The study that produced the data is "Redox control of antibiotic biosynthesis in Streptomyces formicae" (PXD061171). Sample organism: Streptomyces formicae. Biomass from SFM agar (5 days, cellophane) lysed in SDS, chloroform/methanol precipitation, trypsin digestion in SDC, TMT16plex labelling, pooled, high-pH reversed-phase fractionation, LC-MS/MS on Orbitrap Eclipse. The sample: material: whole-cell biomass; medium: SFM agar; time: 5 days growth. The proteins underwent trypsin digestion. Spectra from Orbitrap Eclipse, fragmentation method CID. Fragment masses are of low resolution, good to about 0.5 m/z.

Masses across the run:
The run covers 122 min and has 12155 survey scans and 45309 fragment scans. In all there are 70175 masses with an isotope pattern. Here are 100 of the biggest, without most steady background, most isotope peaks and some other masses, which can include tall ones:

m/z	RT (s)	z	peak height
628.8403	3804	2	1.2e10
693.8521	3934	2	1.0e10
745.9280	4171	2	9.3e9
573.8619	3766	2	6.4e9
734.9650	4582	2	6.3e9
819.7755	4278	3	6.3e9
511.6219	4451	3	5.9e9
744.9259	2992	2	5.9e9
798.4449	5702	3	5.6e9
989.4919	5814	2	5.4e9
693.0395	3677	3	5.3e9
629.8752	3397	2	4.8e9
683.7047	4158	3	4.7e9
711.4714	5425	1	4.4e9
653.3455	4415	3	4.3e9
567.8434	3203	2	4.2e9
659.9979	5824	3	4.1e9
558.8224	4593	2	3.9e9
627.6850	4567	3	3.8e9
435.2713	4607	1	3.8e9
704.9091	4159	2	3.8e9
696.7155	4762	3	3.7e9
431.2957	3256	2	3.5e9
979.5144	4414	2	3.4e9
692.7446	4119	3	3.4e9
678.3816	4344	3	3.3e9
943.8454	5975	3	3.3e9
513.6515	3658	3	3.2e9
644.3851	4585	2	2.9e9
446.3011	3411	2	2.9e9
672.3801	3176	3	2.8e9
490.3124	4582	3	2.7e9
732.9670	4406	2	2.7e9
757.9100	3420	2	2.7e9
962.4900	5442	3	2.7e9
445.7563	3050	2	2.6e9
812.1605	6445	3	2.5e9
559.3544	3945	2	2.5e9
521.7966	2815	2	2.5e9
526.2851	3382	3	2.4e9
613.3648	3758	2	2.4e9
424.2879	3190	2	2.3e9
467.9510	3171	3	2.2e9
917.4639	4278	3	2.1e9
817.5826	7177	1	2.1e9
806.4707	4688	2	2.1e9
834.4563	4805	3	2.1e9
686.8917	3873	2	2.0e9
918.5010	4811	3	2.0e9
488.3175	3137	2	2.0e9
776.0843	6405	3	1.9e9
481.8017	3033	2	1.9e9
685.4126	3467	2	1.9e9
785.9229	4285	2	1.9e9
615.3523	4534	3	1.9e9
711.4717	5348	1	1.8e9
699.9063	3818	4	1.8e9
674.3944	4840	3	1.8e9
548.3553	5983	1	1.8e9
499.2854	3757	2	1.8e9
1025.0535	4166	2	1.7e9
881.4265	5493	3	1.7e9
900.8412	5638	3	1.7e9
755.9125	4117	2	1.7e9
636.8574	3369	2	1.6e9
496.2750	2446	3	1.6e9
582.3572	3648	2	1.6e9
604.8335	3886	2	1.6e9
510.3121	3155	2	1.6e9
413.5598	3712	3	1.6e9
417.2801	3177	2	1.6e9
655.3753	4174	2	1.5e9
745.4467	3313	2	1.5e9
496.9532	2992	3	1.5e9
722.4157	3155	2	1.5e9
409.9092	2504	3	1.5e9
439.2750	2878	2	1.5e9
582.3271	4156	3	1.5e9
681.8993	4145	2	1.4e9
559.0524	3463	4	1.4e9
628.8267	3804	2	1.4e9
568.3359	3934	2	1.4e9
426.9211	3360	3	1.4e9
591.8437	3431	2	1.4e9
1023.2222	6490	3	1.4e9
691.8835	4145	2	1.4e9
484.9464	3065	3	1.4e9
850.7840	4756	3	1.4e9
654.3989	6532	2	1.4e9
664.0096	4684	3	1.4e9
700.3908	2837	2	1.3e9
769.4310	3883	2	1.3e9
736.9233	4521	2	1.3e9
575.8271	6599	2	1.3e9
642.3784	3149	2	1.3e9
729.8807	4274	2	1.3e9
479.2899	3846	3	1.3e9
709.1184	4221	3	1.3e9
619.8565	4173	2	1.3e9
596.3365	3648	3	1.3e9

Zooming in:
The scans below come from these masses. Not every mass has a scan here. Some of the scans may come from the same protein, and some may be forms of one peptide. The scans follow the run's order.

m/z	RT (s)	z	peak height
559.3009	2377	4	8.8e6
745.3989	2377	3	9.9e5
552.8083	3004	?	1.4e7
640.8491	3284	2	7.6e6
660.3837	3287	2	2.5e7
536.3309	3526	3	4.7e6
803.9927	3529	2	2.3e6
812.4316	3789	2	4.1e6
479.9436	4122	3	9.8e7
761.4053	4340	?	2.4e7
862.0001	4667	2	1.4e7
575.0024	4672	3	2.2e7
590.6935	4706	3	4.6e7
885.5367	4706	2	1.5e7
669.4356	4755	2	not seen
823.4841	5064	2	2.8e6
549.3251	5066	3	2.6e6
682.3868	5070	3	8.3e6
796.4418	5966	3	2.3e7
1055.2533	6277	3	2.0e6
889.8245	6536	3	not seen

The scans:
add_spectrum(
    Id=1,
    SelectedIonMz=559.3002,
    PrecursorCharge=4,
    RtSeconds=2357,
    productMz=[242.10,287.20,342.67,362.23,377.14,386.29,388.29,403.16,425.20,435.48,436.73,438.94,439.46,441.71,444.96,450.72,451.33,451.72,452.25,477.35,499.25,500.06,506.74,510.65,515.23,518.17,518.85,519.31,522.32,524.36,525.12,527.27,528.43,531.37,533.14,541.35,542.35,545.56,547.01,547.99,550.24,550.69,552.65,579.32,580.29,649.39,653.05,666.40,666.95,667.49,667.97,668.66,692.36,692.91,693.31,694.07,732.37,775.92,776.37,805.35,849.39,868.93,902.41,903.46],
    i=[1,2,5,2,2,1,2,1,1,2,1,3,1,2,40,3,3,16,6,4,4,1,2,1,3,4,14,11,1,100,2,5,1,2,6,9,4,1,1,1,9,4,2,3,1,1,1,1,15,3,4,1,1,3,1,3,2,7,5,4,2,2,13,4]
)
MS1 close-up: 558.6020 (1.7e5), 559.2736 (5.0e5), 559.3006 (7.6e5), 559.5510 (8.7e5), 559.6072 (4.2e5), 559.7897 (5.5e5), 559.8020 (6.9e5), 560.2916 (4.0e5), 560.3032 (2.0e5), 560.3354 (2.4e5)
Peptide call: (+304.21)-GHGQSEK(+304.21)PPEGPYSR
Confidence: 0.99
From: Alpha/beta hydrolase fold (KY5_3572, A0A291Q9W6)
What each peak is:
ion	m/z
b7+++	444.96
y8++	451.72
b7++	666.95
y8	902.41
y11++	775.92
b4++	342.67
y8 M+1	903.46
b2	499.25
y7	805.35
b6++	450.72
y5	579.32
b2 M+1	500.06
y5 M+1	580.29

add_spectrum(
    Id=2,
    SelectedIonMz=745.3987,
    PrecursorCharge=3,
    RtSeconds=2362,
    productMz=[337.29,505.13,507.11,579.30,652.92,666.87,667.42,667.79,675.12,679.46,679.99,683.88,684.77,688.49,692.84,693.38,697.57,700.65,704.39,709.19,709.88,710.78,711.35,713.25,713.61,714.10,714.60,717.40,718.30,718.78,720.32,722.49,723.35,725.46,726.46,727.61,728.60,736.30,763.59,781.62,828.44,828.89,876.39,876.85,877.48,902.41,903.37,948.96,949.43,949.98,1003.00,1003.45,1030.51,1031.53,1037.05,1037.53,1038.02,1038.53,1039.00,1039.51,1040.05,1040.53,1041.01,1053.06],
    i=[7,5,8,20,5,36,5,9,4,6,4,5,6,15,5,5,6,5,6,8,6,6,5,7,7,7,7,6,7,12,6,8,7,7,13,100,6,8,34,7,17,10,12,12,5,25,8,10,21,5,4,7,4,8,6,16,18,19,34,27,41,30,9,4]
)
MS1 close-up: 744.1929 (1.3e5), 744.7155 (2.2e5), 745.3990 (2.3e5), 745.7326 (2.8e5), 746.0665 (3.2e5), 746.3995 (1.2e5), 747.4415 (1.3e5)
The same neutral mass as scan 1, at another charge and at about the same time. Shared peaks include that scan's b7++, y5 and y8.
Peptide call: (+304.21)-GHGQSEK(+304.21)PPEGPYSR
Confidence: 0.90
From: Alpha/beta hydrolase fold (KY5_3572, A0A291Q9W6)
What each peak is:
ion	m/z
b7++	666.87
b9++	763.59
y8	902.41
y5	579.30
b10++	828.44
y8 M+1	903.37
b14++	1030.51

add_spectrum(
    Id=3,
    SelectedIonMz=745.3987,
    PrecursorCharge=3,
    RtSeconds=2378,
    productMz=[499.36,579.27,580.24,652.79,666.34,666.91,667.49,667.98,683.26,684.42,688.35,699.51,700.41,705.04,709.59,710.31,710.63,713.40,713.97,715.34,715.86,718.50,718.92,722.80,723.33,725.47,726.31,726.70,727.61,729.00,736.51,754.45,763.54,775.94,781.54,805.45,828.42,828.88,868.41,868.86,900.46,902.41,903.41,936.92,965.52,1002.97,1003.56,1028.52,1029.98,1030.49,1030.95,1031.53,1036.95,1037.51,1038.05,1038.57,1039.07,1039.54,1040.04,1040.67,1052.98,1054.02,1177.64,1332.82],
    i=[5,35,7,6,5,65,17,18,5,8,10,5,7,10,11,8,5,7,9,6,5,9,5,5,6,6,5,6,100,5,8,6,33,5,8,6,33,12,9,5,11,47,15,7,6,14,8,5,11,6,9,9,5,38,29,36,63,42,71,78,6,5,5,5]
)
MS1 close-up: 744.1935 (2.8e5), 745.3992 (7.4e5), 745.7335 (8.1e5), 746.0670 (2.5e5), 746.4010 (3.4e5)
Same precursor as scan 2 and at about the same time. Shared peaks include scan 2's b7++, b10++, b14++, y5 and y8.
Peptide call: (+304.21)-GHGQSEK(+304.21)PPEGPYSR
Confidence: 0.99
From: Alpha/beta hydrolase fold (KY5_3572, A0A291Q9W6)
What each peak is:
ion	m/z
b7++	666.91
y8	902.41
y5	579.27
b10++	828.42
y8 M+1	903.41
b6	900.46
y13++	868.41
b4	684.42
y5 M+1	580.24
y14++	936.92
b5-NH3	754.45
b14++	1030.49
y7	805.45
b8++	715.34
b2	499.36
b4-H2O	666.34
y11++	775.94
b7	1332.82

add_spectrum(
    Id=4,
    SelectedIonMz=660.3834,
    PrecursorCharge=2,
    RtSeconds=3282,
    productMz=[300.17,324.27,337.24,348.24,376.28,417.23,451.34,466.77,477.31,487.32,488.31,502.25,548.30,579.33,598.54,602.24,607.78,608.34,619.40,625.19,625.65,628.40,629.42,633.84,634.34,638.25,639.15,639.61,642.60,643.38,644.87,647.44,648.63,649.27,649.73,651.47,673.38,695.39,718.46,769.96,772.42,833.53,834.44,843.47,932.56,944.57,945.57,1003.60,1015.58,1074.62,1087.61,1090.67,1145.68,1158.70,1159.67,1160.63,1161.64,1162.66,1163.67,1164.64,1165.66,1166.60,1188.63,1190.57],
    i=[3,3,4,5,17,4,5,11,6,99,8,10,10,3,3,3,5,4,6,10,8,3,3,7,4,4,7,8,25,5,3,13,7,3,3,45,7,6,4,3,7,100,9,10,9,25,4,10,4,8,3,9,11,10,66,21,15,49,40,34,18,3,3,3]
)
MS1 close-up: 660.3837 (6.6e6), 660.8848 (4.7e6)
Peptide call: (+304.21)-ATAVADVAAAR
Confidence: 0.99
From: Inosine-5'-monophosphate dehydrogenase (KY5_4859, A0A291QED8)
What each peak is:
ion	m/z
b6	833.53
y5	487.32
precursor-H2O++	651.47
y10	944.57
b1	376.28
b4	647.44
b10	1145.68
b8	1003.60
b3	548.30
y9	843.47
b7	932.56
b6 M+1	834.44
b9	1074.62
y5 M+1	488.31
y8	772.42
b4 M+1	648.63
y7	673.38
a4	619.40
b2	477.31
a1	348.24
y7++	337.24
b5	718.46
y10 M+1	945.57
y3-NH3	300.17

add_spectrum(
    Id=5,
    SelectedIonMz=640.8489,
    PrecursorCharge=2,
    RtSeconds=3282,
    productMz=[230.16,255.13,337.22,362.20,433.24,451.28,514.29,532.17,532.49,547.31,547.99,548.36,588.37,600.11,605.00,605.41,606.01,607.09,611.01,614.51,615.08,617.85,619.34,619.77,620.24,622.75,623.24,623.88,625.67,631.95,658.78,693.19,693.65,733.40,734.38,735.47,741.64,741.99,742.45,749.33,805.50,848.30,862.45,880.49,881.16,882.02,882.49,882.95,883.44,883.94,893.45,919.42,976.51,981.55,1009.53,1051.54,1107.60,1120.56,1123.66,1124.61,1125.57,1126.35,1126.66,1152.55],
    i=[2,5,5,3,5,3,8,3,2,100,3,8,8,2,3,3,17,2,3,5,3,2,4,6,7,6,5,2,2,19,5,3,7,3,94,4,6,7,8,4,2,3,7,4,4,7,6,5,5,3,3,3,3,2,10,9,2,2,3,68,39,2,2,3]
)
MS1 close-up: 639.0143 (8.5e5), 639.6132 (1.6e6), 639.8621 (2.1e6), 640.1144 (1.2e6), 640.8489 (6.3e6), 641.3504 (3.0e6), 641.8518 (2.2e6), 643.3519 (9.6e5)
Peptide call: (+304.21)-GAVSDAGFPR
Confidence: 0.99
From: Multifunctional fusion protein (secF, A0A291Q185)
What each peak is:
ion	m/z
y5	547.31
b5	734.38
precursor-H2O++	631.95
b8	1009.53
b3-H2O	514.29
b7	862.45
b2	433.24
y2-NH3	255.13
y7	749.33
b4	619.34
b5 M+1	735.47
y9	919.42
b1	362.20
b3	532.49
b6	805.50
a8	981.55

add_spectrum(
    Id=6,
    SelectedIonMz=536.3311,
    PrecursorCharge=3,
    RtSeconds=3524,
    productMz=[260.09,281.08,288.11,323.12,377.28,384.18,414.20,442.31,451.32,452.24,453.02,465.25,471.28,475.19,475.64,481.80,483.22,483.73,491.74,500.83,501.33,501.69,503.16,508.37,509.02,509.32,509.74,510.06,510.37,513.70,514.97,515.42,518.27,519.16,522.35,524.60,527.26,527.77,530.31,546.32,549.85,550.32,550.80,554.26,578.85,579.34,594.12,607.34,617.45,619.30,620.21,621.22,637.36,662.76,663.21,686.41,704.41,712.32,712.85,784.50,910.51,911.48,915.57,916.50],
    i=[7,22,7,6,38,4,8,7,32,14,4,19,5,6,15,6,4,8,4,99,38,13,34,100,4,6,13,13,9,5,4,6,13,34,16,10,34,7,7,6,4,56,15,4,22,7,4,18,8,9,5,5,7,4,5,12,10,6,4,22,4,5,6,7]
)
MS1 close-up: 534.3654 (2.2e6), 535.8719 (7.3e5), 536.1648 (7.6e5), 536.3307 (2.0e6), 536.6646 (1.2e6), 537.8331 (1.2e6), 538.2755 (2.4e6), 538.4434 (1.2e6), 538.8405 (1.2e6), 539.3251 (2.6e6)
Peptide call: (+304.21)-GIAASPGAAVGK(+304.21)
Confidence: 0.99
From: Pyruvate, phosphate dikinase (KY5_2558, A0A291Q7S1)
What each peak is:
ion	m/z
y2	508.37
b9++	500.83
b10++	550.32
y1	451.32
b11++	578.85
b8++	465.25
y3	607.34
y9-H2O++	522.35
a3	518.27
b5-H2O	686.41
b5	704.41
b4	617.45
b3	546.32
b8-H2O	911.48

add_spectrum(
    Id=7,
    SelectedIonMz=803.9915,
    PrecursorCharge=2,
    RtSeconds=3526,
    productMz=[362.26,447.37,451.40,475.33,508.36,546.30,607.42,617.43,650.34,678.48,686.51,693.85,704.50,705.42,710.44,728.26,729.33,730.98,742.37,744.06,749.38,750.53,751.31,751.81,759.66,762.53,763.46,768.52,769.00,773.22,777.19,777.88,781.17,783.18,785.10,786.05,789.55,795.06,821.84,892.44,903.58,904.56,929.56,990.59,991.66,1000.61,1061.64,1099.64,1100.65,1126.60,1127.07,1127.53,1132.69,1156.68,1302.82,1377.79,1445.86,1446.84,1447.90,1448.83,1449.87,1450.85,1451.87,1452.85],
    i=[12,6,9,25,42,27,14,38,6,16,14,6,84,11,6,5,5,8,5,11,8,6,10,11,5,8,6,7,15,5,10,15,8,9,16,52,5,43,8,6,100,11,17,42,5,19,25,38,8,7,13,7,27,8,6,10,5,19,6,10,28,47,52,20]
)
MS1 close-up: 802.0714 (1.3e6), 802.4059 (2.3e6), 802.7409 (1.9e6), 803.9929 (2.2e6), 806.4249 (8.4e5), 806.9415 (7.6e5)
The same neutral mass as scan 6, at another charge and at about the same time. Shared peaks include scan 6's b3, b4, b5, y1, y2 and y3.
Peptide call: (+304.21)-GIAASPGAAVGK(+304.21)
Confidence: 0.99
From: Pyruvate, phosphate dikinase (KY5_2558, A0A291Q7S1)
What each peak is:
ion	m/z
y7	903.58
b5	704.50
precursor-H2O++	795.06
y2	508.36
y8	990.59
b10	1099.64
b4	617.43
y10	1132.69
b3	546.30
y9	1061.64
b2	475.33
b9	1000.61
b8	929.56
y4	678.48
y3	607.42
b5-H2O	686.51
b1	362.26
b5 M+1	705.42
y7 M+1	904.56
y1	451.40
b11	1156.68
y5	749.38
b10 M+1	1100.65
a2	447.37
y8 M+1	991.66
y6-NH3	789.55

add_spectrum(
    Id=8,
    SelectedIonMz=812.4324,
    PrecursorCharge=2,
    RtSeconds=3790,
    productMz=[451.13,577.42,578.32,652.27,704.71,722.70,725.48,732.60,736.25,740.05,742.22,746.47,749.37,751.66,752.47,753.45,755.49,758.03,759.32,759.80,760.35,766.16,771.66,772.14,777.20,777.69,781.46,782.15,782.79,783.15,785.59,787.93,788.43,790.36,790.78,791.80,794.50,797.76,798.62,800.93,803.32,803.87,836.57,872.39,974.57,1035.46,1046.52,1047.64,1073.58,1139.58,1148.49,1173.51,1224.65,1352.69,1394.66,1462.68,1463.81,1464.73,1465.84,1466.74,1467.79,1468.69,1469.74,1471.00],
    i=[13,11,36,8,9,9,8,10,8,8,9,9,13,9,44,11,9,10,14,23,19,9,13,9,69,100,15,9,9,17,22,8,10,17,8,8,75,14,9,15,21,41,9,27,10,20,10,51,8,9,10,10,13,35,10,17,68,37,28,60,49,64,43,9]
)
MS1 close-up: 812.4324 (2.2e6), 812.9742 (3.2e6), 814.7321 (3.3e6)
Peptide call: (+304.21)-GNLYWNTAQPR
Confidence: 0.90
From: Parallel beta-helix repeat (KY5_3676, A0A291QB51)
What each peak is:
ion	m/z
b4	752.47
precursor-H2O++	803.87
b9	1352.69
y7	872.39
y8	1035.46
b8	1224.65
b4 M+1	753.45
y9	1148.49

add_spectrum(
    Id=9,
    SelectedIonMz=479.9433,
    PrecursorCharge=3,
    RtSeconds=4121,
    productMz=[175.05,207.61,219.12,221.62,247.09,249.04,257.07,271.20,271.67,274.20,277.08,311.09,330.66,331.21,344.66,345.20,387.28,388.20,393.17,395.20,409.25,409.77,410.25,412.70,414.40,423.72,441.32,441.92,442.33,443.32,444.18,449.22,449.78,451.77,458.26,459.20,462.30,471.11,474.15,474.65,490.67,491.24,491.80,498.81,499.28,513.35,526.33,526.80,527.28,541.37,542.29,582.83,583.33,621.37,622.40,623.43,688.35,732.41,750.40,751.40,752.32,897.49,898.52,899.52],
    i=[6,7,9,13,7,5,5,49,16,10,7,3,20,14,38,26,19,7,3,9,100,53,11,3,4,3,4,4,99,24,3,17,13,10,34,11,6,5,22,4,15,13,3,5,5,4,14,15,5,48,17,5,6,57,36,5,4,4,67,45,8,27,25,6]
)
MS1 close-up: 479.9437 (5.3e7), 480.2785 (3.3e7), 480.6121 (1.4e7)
Peptide call: (+304.21)-HVFEYALVR
Confidence: 0.99
From: DUF3037 domain-containing protein (KY5_1081c, A0A291Q304)
What each peak is:
ion	m/z
b4++	409.25
b1	442.33
y6	750.40
y5	621.37
b2++	271.20
b2	541.37
b3++	344.66
y4	458.26
y7	897.49
b1 M+1	443.32
precursor-H2O+++	474.15
y3	387.28
y7++	449.22
b2 M+1	542.29
b5++	490.67
b6++	526.33
b1++	221.62
y4 M+1	459.20
y2	274.20
y3 M+1	388.20
y1	175.05
b7++	582.83
y8++	498.81
a2	513.35
y6-H2O	732.41
b3	688.35

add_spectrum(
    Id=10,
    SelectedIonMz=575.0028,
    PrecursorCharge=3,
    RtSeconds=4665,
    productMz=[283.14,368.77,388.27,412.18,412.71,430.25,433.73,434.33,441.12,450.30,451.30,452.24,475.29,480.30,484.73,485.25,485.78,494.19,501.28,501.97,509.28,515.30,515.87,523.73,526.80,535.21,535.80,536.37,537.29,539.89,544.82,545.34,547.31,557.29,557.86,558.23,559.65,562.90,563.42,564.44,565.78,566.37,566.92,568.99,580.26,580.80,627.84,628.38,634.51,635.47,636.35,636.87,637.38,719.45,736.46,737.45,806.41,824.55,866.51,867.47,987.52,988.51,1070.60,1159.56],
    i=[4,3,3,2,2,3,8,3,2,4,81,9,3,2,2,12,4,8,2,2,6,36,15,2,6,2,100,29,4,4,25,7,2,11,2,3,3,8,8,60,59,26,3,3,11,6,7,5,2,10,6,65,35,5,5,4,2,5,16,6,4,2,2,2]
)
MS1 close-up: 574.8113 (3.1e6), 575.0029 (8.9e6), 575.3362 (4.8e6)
Peptide call: (+304.21)-AVFDSYTAIK(+304.21)
Confidence: 0.99
From: Pyruvate, phosphate dikinase (KY5_2558, A0A291Q7S1)
What each peak is:
ion	m/z
b7-H2O++	535.80
y1	451.30
b9++	636.87
y2	564.44
b7++	544.82
b8++	580.26
y3	635.47
y1 M+1	452.24
y4	736.46
b5	824.55
b6	987.52
y5++	450.30
y1-NH3	434.33
b2	475.29
b8	1159.56
b5-H2O	806.41
b6 M+1	988.51

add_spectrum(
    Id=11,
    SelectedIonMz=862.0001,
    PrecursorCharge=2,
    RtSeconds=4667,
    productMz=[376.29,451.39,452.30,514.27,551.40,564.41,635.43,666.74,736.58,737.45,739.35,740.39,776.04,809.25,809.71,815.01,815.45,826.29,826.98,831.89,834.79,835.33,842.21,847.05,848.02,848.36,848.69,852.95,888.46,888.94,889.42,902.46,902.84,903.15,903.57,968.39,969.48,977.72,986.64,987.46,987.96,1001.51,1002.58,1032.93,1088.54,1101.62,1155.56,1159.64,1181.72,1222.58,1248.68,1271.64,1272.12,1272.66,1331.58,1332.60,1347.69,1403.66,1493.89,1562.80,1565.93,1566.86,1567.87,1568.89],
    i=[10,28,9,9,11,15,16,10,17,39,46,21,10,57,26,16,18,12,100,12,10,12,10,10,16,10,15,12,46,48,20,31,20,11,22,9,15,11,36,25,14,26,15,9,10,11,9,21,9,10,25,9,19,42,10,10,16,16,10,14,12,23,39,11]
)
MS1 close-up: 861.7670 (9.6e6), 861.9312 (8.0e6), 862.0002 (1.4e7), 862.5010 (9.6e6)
Same neutral mass as scan 10, in a different charge state and at about the same time. The peaks in common include scan 10's b8, y1, y2, y3 and y4.
Peptide call: (+304.21)-AVFDSYTAIK(+304.21)
Confidence: 0.99
From: Pyruvate, phosphate dikinase (KY5_2558, A0A291Q7S1)
What each peak is:
ion	m/z
b9	1272.66
b4	737.45
y6	986.64
y1	451.39
y8	1248.68
b8	1159.64
y4	736.58
y3	635.43
y9	1347.69
b6-H2O	969.48
y2	564.41
precursor-H2O++	852.95
y7	1101.62
y7++	551.40
b1	376.29
b7	1088.54
y1 M+1	452.30

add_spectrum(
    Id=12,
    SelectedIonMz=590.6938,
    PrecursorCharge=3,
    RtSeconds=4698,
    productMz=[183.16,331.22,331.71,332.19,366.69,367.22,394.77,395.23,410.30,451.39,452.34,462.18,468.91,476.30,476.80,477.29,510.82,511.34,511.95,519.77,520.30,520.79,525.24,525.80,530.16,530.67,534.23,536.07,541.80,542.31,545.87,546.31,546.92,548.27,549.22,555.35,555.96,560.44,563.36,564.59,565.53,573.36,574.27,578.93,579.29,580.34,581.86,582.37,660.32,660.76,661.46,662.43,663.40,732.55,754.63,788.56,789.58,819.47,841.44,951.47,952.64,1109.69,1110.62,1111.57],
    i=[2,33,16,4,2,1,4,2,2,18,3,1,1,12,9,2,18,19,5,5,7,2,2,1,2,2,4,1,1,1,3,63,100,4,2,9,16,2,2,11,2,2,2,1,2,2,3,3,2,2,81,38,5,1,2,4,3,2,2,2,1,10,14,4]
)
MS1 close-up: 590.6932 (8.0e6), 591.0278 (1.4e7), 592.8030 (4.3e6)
Peptide call: (+304.21)-LQEIYSAPIK(+304.21)
Confidence: 0.99
From: Inosine-5'-monophosphate dehydrogenase (KY5_4859, A0A291QED8)
What each peak is:
ion	m/z
y3	661.46
b2 or b7-H2O++	546.31
y3 M+1	662.43
y3++	331.22
b6-H2O++	510.82
y1	451.39
b5++	476.30
y2	564.59
b7	1109.69
b7++	555.35
b6++	519.77
b4	788.56
y7++	548.27
y1 M+1	452.34
y2 M+1	565.53

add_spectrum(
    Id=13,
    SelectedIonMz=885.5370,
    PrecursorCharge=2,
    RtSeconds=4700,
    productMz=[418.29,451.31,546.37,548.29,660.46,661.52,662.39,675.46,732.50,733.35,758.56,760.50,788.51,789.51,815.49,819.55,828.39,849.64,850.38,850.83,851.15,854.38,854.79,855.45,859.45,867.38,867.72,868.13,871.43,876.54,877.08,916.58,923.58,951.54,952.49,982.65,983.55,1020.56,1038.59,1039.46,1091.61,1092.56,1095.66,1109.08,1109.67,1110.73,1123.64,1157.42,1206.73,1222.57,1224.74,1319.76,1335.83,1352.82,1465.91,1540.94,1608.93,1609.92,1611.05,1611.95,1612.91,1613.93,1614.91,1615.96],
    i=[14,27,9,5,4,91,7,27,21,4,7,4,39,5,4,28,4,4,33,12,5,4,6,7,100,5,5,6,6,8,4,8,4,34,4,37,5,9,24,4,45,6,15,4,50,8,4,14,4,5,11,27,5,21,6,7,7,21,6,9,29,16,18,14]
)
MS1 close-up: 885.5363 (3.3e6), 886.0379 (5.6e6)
The same neutral mass as scan 12, in a different charge state and at about the same time. Shared peaks include that scan's b4, b7, y1, y3 and y7++.
Peptide call: (+304.21)-LQEIYSAPIK(+304.21)
Confidence: 0.99
From: Inosine-5'-monophosphate dehydrogenase (KY5_4859, A0A291QED8)
What each peak is:
ion	m/z
y3	661.52
b7	1109.67
b7-H2O	1091.61
b4	788.51
y6	982.65
b5	951.54
y5	819.55
b9	1319.76
b3	675.46
y1	451.31
b6	1038.59
y4	732.50
y9	1352.82
y7	1095.66
b1	418.29
y8	1224.74
b6-H2O	1020.56
b2	546.37
b7 M+1	1110.73
precursor-H2O++	876.54
y3 M+1	662.39
y6 M+1	983.55
y7++	548.29
b4 M+1	789.51
y9-NH3	1335.83
b6 M+1	1039.46
y4 M+1	733.35
a4	760.50
b5 M+1	952.49
a5	923.58

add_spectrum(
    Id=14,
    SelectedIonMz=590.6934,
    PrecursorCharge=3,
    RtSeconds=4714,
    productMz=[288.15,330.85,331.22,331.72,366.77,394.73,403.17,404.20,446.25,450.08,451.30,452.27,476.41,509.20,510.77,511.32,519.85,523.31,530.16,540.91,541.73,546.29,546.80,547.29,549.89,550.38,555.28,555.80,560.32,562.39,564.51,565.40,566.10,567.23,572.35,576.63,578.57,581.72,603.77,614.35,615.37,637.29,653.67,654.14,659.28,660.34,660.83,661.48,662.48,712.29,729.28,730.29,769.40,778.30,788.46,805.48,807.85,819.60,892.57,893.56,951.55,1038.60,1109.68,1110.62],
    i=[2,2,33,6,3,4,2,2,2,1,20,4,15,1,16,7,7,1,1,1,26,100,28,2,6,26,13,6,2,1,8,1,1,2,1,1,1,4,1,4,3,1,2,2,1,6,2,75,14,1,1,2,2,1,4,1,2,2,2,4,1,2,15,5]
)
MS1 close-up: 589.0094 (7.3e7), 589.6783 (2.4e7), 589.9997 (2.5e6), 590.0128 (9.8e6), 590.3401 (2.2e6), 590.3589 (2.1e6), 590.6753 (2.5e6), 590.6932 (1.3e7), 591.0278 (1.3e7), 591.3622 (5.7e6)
The same neutral mass as scan 13, in a different charge state and at about the same time. Shared peaks include that scan's b4, b7, y1, y3 and y5.
Peptide call: (+304.21)-LQEIYSAPIK(+304.21)
Confidence: 0.99
From: Inosine-5'-monophosphate dehydrogenase (KY5_4859, A0A291QED8)
What each peak is:
ion	m/z
b2 or b7-H2O++	546.29
y3	661.48
y3++	331.22
y1	451.30
b6-H2O++	510.77
b5++	476.41
b7	1109.68
y3 M+1	662.48
b7++	555.28
y2	564.51
b6++	519.85
b9++	660.34
b7 M+1	1110.62
b4	788.46
y1 M+1	452.27
b4++	394.73
y4++	366.77
y5	819.60
y2 M+1	565.40

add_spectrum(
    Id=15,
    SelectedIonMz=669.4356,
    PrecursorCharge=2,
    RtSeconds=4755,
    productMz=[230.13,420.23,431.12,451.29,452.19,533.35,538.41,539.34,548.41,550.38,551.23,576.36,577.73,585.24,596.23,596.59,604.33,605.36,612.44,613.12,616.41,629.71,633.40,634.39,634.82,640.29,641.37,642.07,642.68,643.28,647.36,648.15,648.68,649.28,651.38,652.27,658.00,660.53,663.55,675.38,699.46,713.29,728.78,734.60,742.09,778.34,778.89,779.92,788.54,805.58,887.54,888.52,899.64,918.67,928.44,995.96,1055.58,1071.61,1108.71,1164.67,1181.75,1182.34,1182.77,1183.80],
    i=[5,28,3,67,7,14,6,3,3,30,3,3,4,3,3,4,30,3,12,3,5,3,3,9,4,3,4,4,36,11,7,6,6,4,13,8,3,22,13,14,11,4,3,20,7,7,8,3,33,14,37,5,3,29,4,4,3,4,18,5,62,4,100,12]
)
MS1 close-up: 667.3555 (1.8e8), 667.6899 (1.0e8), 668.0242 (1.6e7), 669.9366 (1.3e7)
Peptide call: (+304.21)-DLAALVK(+304.21)
Confidence: 0.99
From: Multifunctional fusion protein (secF, A0A291Q185)
What each peak is:
ion	m/z
y1	451.29
b6	887.54
b5	788.54
b3	604.33
y2	550.38
y6	918.67
b1	420.23
precursor-H2O++	660.53
y4	734.60
y5	805.58
b2	533.35
b4	675.38
y3	663.55
y1 M+1	452.19
b6 M+1	888.52
y2 M+1	551.23
a3	576.36
b3 M+1	605.36

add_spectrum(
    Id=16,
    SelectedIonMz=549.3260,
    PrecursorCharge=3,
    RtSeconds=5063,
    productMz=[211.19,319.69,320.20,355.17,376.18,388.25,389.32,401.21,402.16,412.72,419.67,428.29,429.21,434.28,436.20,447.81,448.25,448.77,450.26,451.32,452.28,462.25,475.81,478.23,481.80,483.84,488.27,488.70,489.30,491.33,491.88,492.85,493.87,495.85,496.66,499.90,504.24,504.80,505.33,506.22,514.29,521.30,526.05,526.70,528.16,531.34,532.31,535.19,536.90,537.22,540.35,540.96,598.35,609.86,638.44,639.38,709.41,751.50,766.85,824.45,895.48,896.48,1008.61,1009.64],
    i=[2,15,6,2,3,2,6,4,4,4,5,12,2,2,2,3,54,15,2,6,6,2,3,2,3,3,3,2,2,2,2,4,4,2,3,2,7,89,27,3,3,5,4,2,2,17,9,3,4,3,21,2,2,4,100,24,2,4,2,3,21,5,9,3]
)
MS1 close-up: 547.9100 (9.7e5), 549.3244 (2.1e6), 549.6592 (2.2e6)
Peptide call: (+304.21)-VAYADALPLPGVR
Confidence: 0.99
From: DUF1269 domain-containing protein (KY5_8066c, A0A291QNH1)
What each peak is:
ion	m/z
y6 or b3	638.44
y10++ or b7++	504.80
b6++	448.25
b6	895.48
y6++	319.69
y4	428.29
y10 or b7	1008.61
b6 M+1	896.48
y7	751.50
b9++	609.86
b5	824.45
b4	709.41
y4 M+1	429.21

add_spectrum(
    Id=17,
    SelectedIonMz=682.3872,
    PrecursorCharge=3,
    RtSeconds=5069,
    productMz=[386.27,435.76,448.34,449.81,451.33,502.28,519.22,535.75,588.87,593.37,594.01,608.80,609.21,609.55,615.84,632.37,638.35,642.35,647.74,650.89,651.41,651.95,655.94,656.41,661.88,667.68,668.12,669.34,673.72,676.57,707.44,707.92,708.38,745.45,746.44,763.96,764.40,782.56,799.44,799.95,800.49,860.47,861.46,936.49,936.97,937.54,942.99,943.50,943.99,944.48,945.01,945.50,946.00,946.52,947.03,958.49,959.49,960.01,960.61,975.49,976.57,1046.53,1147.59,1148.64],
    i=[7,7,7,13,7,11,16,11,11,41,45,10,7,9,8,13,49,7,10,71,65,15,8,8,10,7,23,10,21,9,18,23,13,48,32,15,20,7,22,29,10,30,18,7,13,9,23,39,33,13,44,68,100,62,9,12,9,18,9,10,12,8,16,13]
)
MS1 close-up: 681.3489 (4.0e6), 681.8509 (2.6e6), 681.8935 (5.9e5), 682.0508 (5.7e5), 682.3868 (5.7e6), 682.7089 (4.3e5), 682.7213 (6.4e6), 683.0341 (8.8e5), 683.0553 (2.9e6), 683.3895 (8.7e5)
Peptide call: (+304.21)-RPGALVTADDLIAWSR
Confidence: 0.99
From: Long-chain-fatty-acid--CoA ligase (KY5_3519c, A0A291QAL3)
What each peak is:
ion	m/z
b10++	650.89
y6	745.45
b9++	593.37
y7	860.47
b13++	799.95
y7 M+1	861.46
y10	1147.59
y4	519.22
b12++	763.96
y10 M+1	1148.64
b6++	449.81
y5	632.37
y8-NH3	958.49
y4-NH3	502.28
b8++	535.75
y8	975.49
precursor-H2O+++	676.57
y9	1046.53
b5-NH3	782.56
y3	448.34
b15++	936.49

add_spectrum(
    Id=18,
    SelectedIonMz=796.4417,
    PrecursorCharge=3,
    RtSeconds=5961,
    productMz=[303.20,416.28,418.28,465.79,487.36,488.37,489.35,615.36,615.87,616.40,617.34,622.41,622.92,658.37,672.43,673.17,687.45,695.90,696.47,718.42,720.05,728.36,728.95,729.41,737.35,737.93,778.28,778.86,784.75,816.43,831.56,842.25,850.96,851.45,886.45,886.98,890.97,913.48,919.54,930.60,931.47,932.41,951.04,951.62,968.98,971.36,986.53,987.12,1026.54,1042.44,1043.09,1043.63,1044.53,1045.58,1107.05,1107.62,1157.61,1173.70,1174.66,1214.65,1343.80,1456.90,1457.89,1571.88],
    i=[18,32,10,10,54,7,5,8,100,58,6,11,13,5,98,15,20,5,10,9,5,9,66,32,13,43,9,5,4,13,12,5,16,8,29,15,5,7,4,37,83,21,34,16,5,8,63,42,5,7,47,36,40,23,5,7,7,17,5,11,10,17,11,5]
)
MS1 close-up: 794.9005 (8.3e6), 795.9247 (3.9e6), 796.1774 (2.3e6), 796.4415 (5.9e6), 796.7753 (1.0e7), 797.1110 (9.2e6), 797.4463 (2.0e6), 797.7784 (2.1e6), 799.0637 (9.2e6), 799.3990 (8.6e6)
Peptide call: (+304.21)-IATQLVDQGLIDEAEALQR
Confidence: 0.99
From: Pyruvate, phosphate dikinase (KY5_2558, A0A291Q7S1)
What each peak is:
ion	m/z
b9++	615.87
y8	931.47
b11++	728.95
b16++	986.53
y5	616.40
y4	487.36
b17++	1043.09
y9	1044.53
b6	930.60
b15++	951.04
y3	416.28
y13++	729.41
b14++	886.45
y8 M+1	932.41
y6	687.45
y2	303.20
b11	1456.90
b8	1173.70
b13++	850.96
y7	816.43
b5	831.56
y11	1214.65
b11 M+1	1457.89
b6++	465.79
b1	418.28
b10	1343.80
b4	718.42
y10	1157.61
y8-H2O	913.48
y4 M+1	488.37
y5 M+1	617.34
b18++	1107.05
b11-H2O++	720.05
y9-H2O	1026.54
b12	1571.88
y14++	778.86
b8 M+1	1174.66

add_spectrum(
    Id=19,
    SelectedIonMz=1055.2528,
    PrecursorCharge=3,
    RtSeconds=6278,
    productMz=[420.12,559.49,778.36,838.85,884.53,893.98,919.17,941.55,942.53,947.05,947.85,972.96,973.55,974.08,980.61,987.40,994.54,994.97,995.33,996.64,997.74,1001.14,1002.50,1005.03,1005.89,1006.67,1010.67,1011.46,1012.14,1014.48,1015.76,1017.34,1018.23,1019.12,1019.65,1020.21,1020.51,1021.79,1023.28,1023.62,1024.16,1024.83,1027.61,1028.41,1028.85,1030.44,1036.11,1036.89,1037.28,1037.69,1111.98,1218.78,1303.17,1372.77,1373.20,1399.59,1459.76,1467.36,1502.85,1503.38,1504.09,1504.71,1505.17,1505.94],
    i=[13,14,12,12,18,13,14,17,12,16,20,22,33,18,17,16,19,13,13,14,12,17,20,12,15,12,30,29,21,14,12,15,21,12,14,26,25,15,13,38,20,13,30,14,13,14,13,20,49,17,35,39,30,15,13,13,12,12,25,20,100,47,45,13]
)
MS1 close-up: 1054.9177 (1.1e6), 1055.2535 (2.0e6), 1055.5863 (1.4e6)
Peptide call: (+304.21)-DGTSLLVLDLK(+304.21)EEAEGPLDELAAR via the M+1 peak
Confidence: 0.90
From: DUF1269 domain-containing protein (KY5_8066c, A0A291QNH1)
What each peak is:
ion	m/z
b9	1218.78
b15++	1111.98
b19++	1303.17
y15++	972.96
y8	884.53
y9	941.55
b12++	947.05
y16++	1030.44
y5	559.49
b1	420.12
y13	1399.59
y9 M+1	942.53
b22++	1459.76
b5	778.36

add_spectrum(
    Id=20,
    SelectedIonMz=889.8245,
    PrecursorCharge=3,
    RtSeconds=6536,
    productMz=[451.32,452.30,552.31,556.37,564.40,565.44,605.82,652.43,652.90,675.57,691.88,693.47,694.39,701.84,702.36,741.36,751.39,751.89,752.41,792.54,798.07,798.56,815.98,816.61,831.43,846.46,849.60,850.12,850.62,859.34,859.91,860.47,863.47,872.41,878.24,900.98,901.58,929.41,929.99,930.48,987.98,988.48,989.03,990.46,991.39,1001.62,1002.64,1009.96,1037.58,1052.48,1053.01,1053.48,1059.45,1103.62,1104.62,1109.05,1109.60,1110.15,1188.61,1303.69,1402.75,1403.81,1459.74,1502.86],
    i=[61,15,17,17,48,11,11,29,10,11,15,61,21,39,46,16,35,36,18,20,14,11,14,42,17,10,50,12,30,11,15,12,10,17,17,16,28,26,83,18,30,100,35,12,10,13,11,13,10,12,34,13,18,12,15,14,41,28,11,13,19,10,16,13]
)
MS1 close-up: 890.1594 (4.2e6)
Peptide call: (+304.21)-EEAEQVIAEVVESTGVELK(+304.21)
Confidence: 0.99
From: Pyruvate, phosphate dikinase (KY5_2558, A0A291Q7S1)
What each peak is:
ion	m/z
b16++	988.48
y1	451.32
y3	693.47
y5	849.60
y2	564.40
b10++	702.36
b11++	751.89
b9++	652.43
y3 M+1	694.39
y4	792.54
b10	1402.75
b14-H2O++	900.98
y1 M+1	452.30
b12++	815.98
b18++	1109.05
b9	1303.69
b6	990.46
b7	1103.62
b17++	1052.48
y2 M+1	565.44
a5	863.47
b10 M+1	1403.81
y7	1037.58

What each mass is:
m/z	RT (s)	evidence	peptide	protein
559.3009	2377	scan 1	(+304.21)-GHGQSEK(+304.21)PPEGPYSR	Alpha/beta hydrolase fold (A0A291Q9W6)
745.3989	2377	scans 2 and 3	(+304.21)-GHGQSEK(+304.21)PPEGPYSR	Alpha/beta hydrolase fold (A0A291Q9W6)
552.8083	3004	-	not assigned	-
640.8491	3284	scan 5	(+304.21)-GAVSDAGFPR	secF
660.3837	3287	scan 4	(+304.21)-ATAVADVAAAR	Inosine-5'-monophosphate dehydrogenase (A0A291QED8)
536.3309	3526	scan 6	(+304.21)-GIAASPGAAVGK(+304.21)	Pyruvate, phosphate dikinase (A0A291Q7S1)
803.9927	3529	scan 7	(+304.21)-GIAASPGAAVGK(+304.21)	Pyruvate, phosphate dikinase (A0A291Q7S1)
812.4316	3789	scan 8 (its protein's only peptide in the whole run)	(+304.21)-GNLYWNTAQPR	Parallel beta-helix repeat (A0A291QB51) (rests on one peptide)
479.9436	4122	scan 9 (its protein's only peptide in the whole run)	(+304.21)-HVFEYALVR	DUF3037 domain-containing protein (A0A291Q304) (rests on one peptide)
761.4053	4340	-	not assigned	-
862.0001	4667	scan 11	(+304.21)-AVFDSYTAIK(+304.21)	Pyruvate, phosphate dikinase (A0A291Q7S1)
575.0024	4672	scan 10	(+304.21)-AVFDSYTAIK(+304.21)	Pyruvate, phosphate dikinase (A0A291Q7S1)
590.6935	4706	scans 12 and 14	(+304.21)-LQEIYSAPIK(+304.21)	Inosine-5'-monophosphate dehydrogenase (A0A291QED8)
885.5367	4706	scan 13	(+304.21)-LQEIYSAPIK(+304.21)	Inosine-5'-monophosphate dehydrogenase (A0A291QED8)
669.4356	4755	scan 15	(+304.21)-DLAALVK(+304.21)	secF
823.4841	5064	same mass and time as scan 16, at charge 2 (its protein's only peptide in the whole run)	(+304.21)-VAYADALPLPGVR	DUF1269 domain-containing protein (A0A291QNH1) (rests on one peptide)
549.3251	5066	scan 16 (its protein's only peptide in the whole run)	(+304.21)-VAYADALPLPGVR	DUF1269 domain-containing protein (A0A291QNH1) (rests on one peptide)
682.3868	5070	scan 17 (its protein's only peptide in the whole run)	(+304.21)-RPGALVTADDLIAWSR	Long-chain-fatty-acid--CoA ligase (A0A291QAL3) (rests on one peptide)
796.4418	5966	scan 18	(+304.21)-IATQLVDQGLIDEAEALQR	Pyruvate, phosphate dikinase (A0A291Q7S1)
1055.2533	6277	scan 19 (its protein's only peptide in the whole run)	(+304.21)-DGTSLLVLDLK(+304.21)EEAEGPLDELAAR via the M+1 peak	DUF1269 domain-containing protein (A0A291QNH1) (rests on one peptide)
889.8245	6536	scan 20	(+304.21)-EEAEQVIAEVVESTGVELK(+304.21)	Pyruvate, phosphate dikinase (A0A291Q7S1)

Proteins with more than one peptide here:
- Scans 4, 12, 13 and 14: 2 peptides of Inosine-5'-monophosphate dehydrogenase (KY5_4859, A0A291QED8). These scans cover residues 123-132 and 251-261 of its 390 residues.
- Scans 5 and 15: 2 peptides of Multifunctional fusion protein (secF, A0A291Q185). These scans cover residues 246-252 and 518-527 of its 776 residues.
- Scans 6, 7, 10, 11, 18 and 20: 4 peptides of Pyruvate, phosphate dikinase (KY5_2558, A0A291Q7S1). These scans cover residues 361-379, 405-426 and 750-768 of its 911 residues.
- Scans 16 and 19: 2 peptides of DUF1269 domain-containing protein (KY5_8066c, A0A291QNH1). These scans cover residues 19-31 and 112-135 of its 159 residues.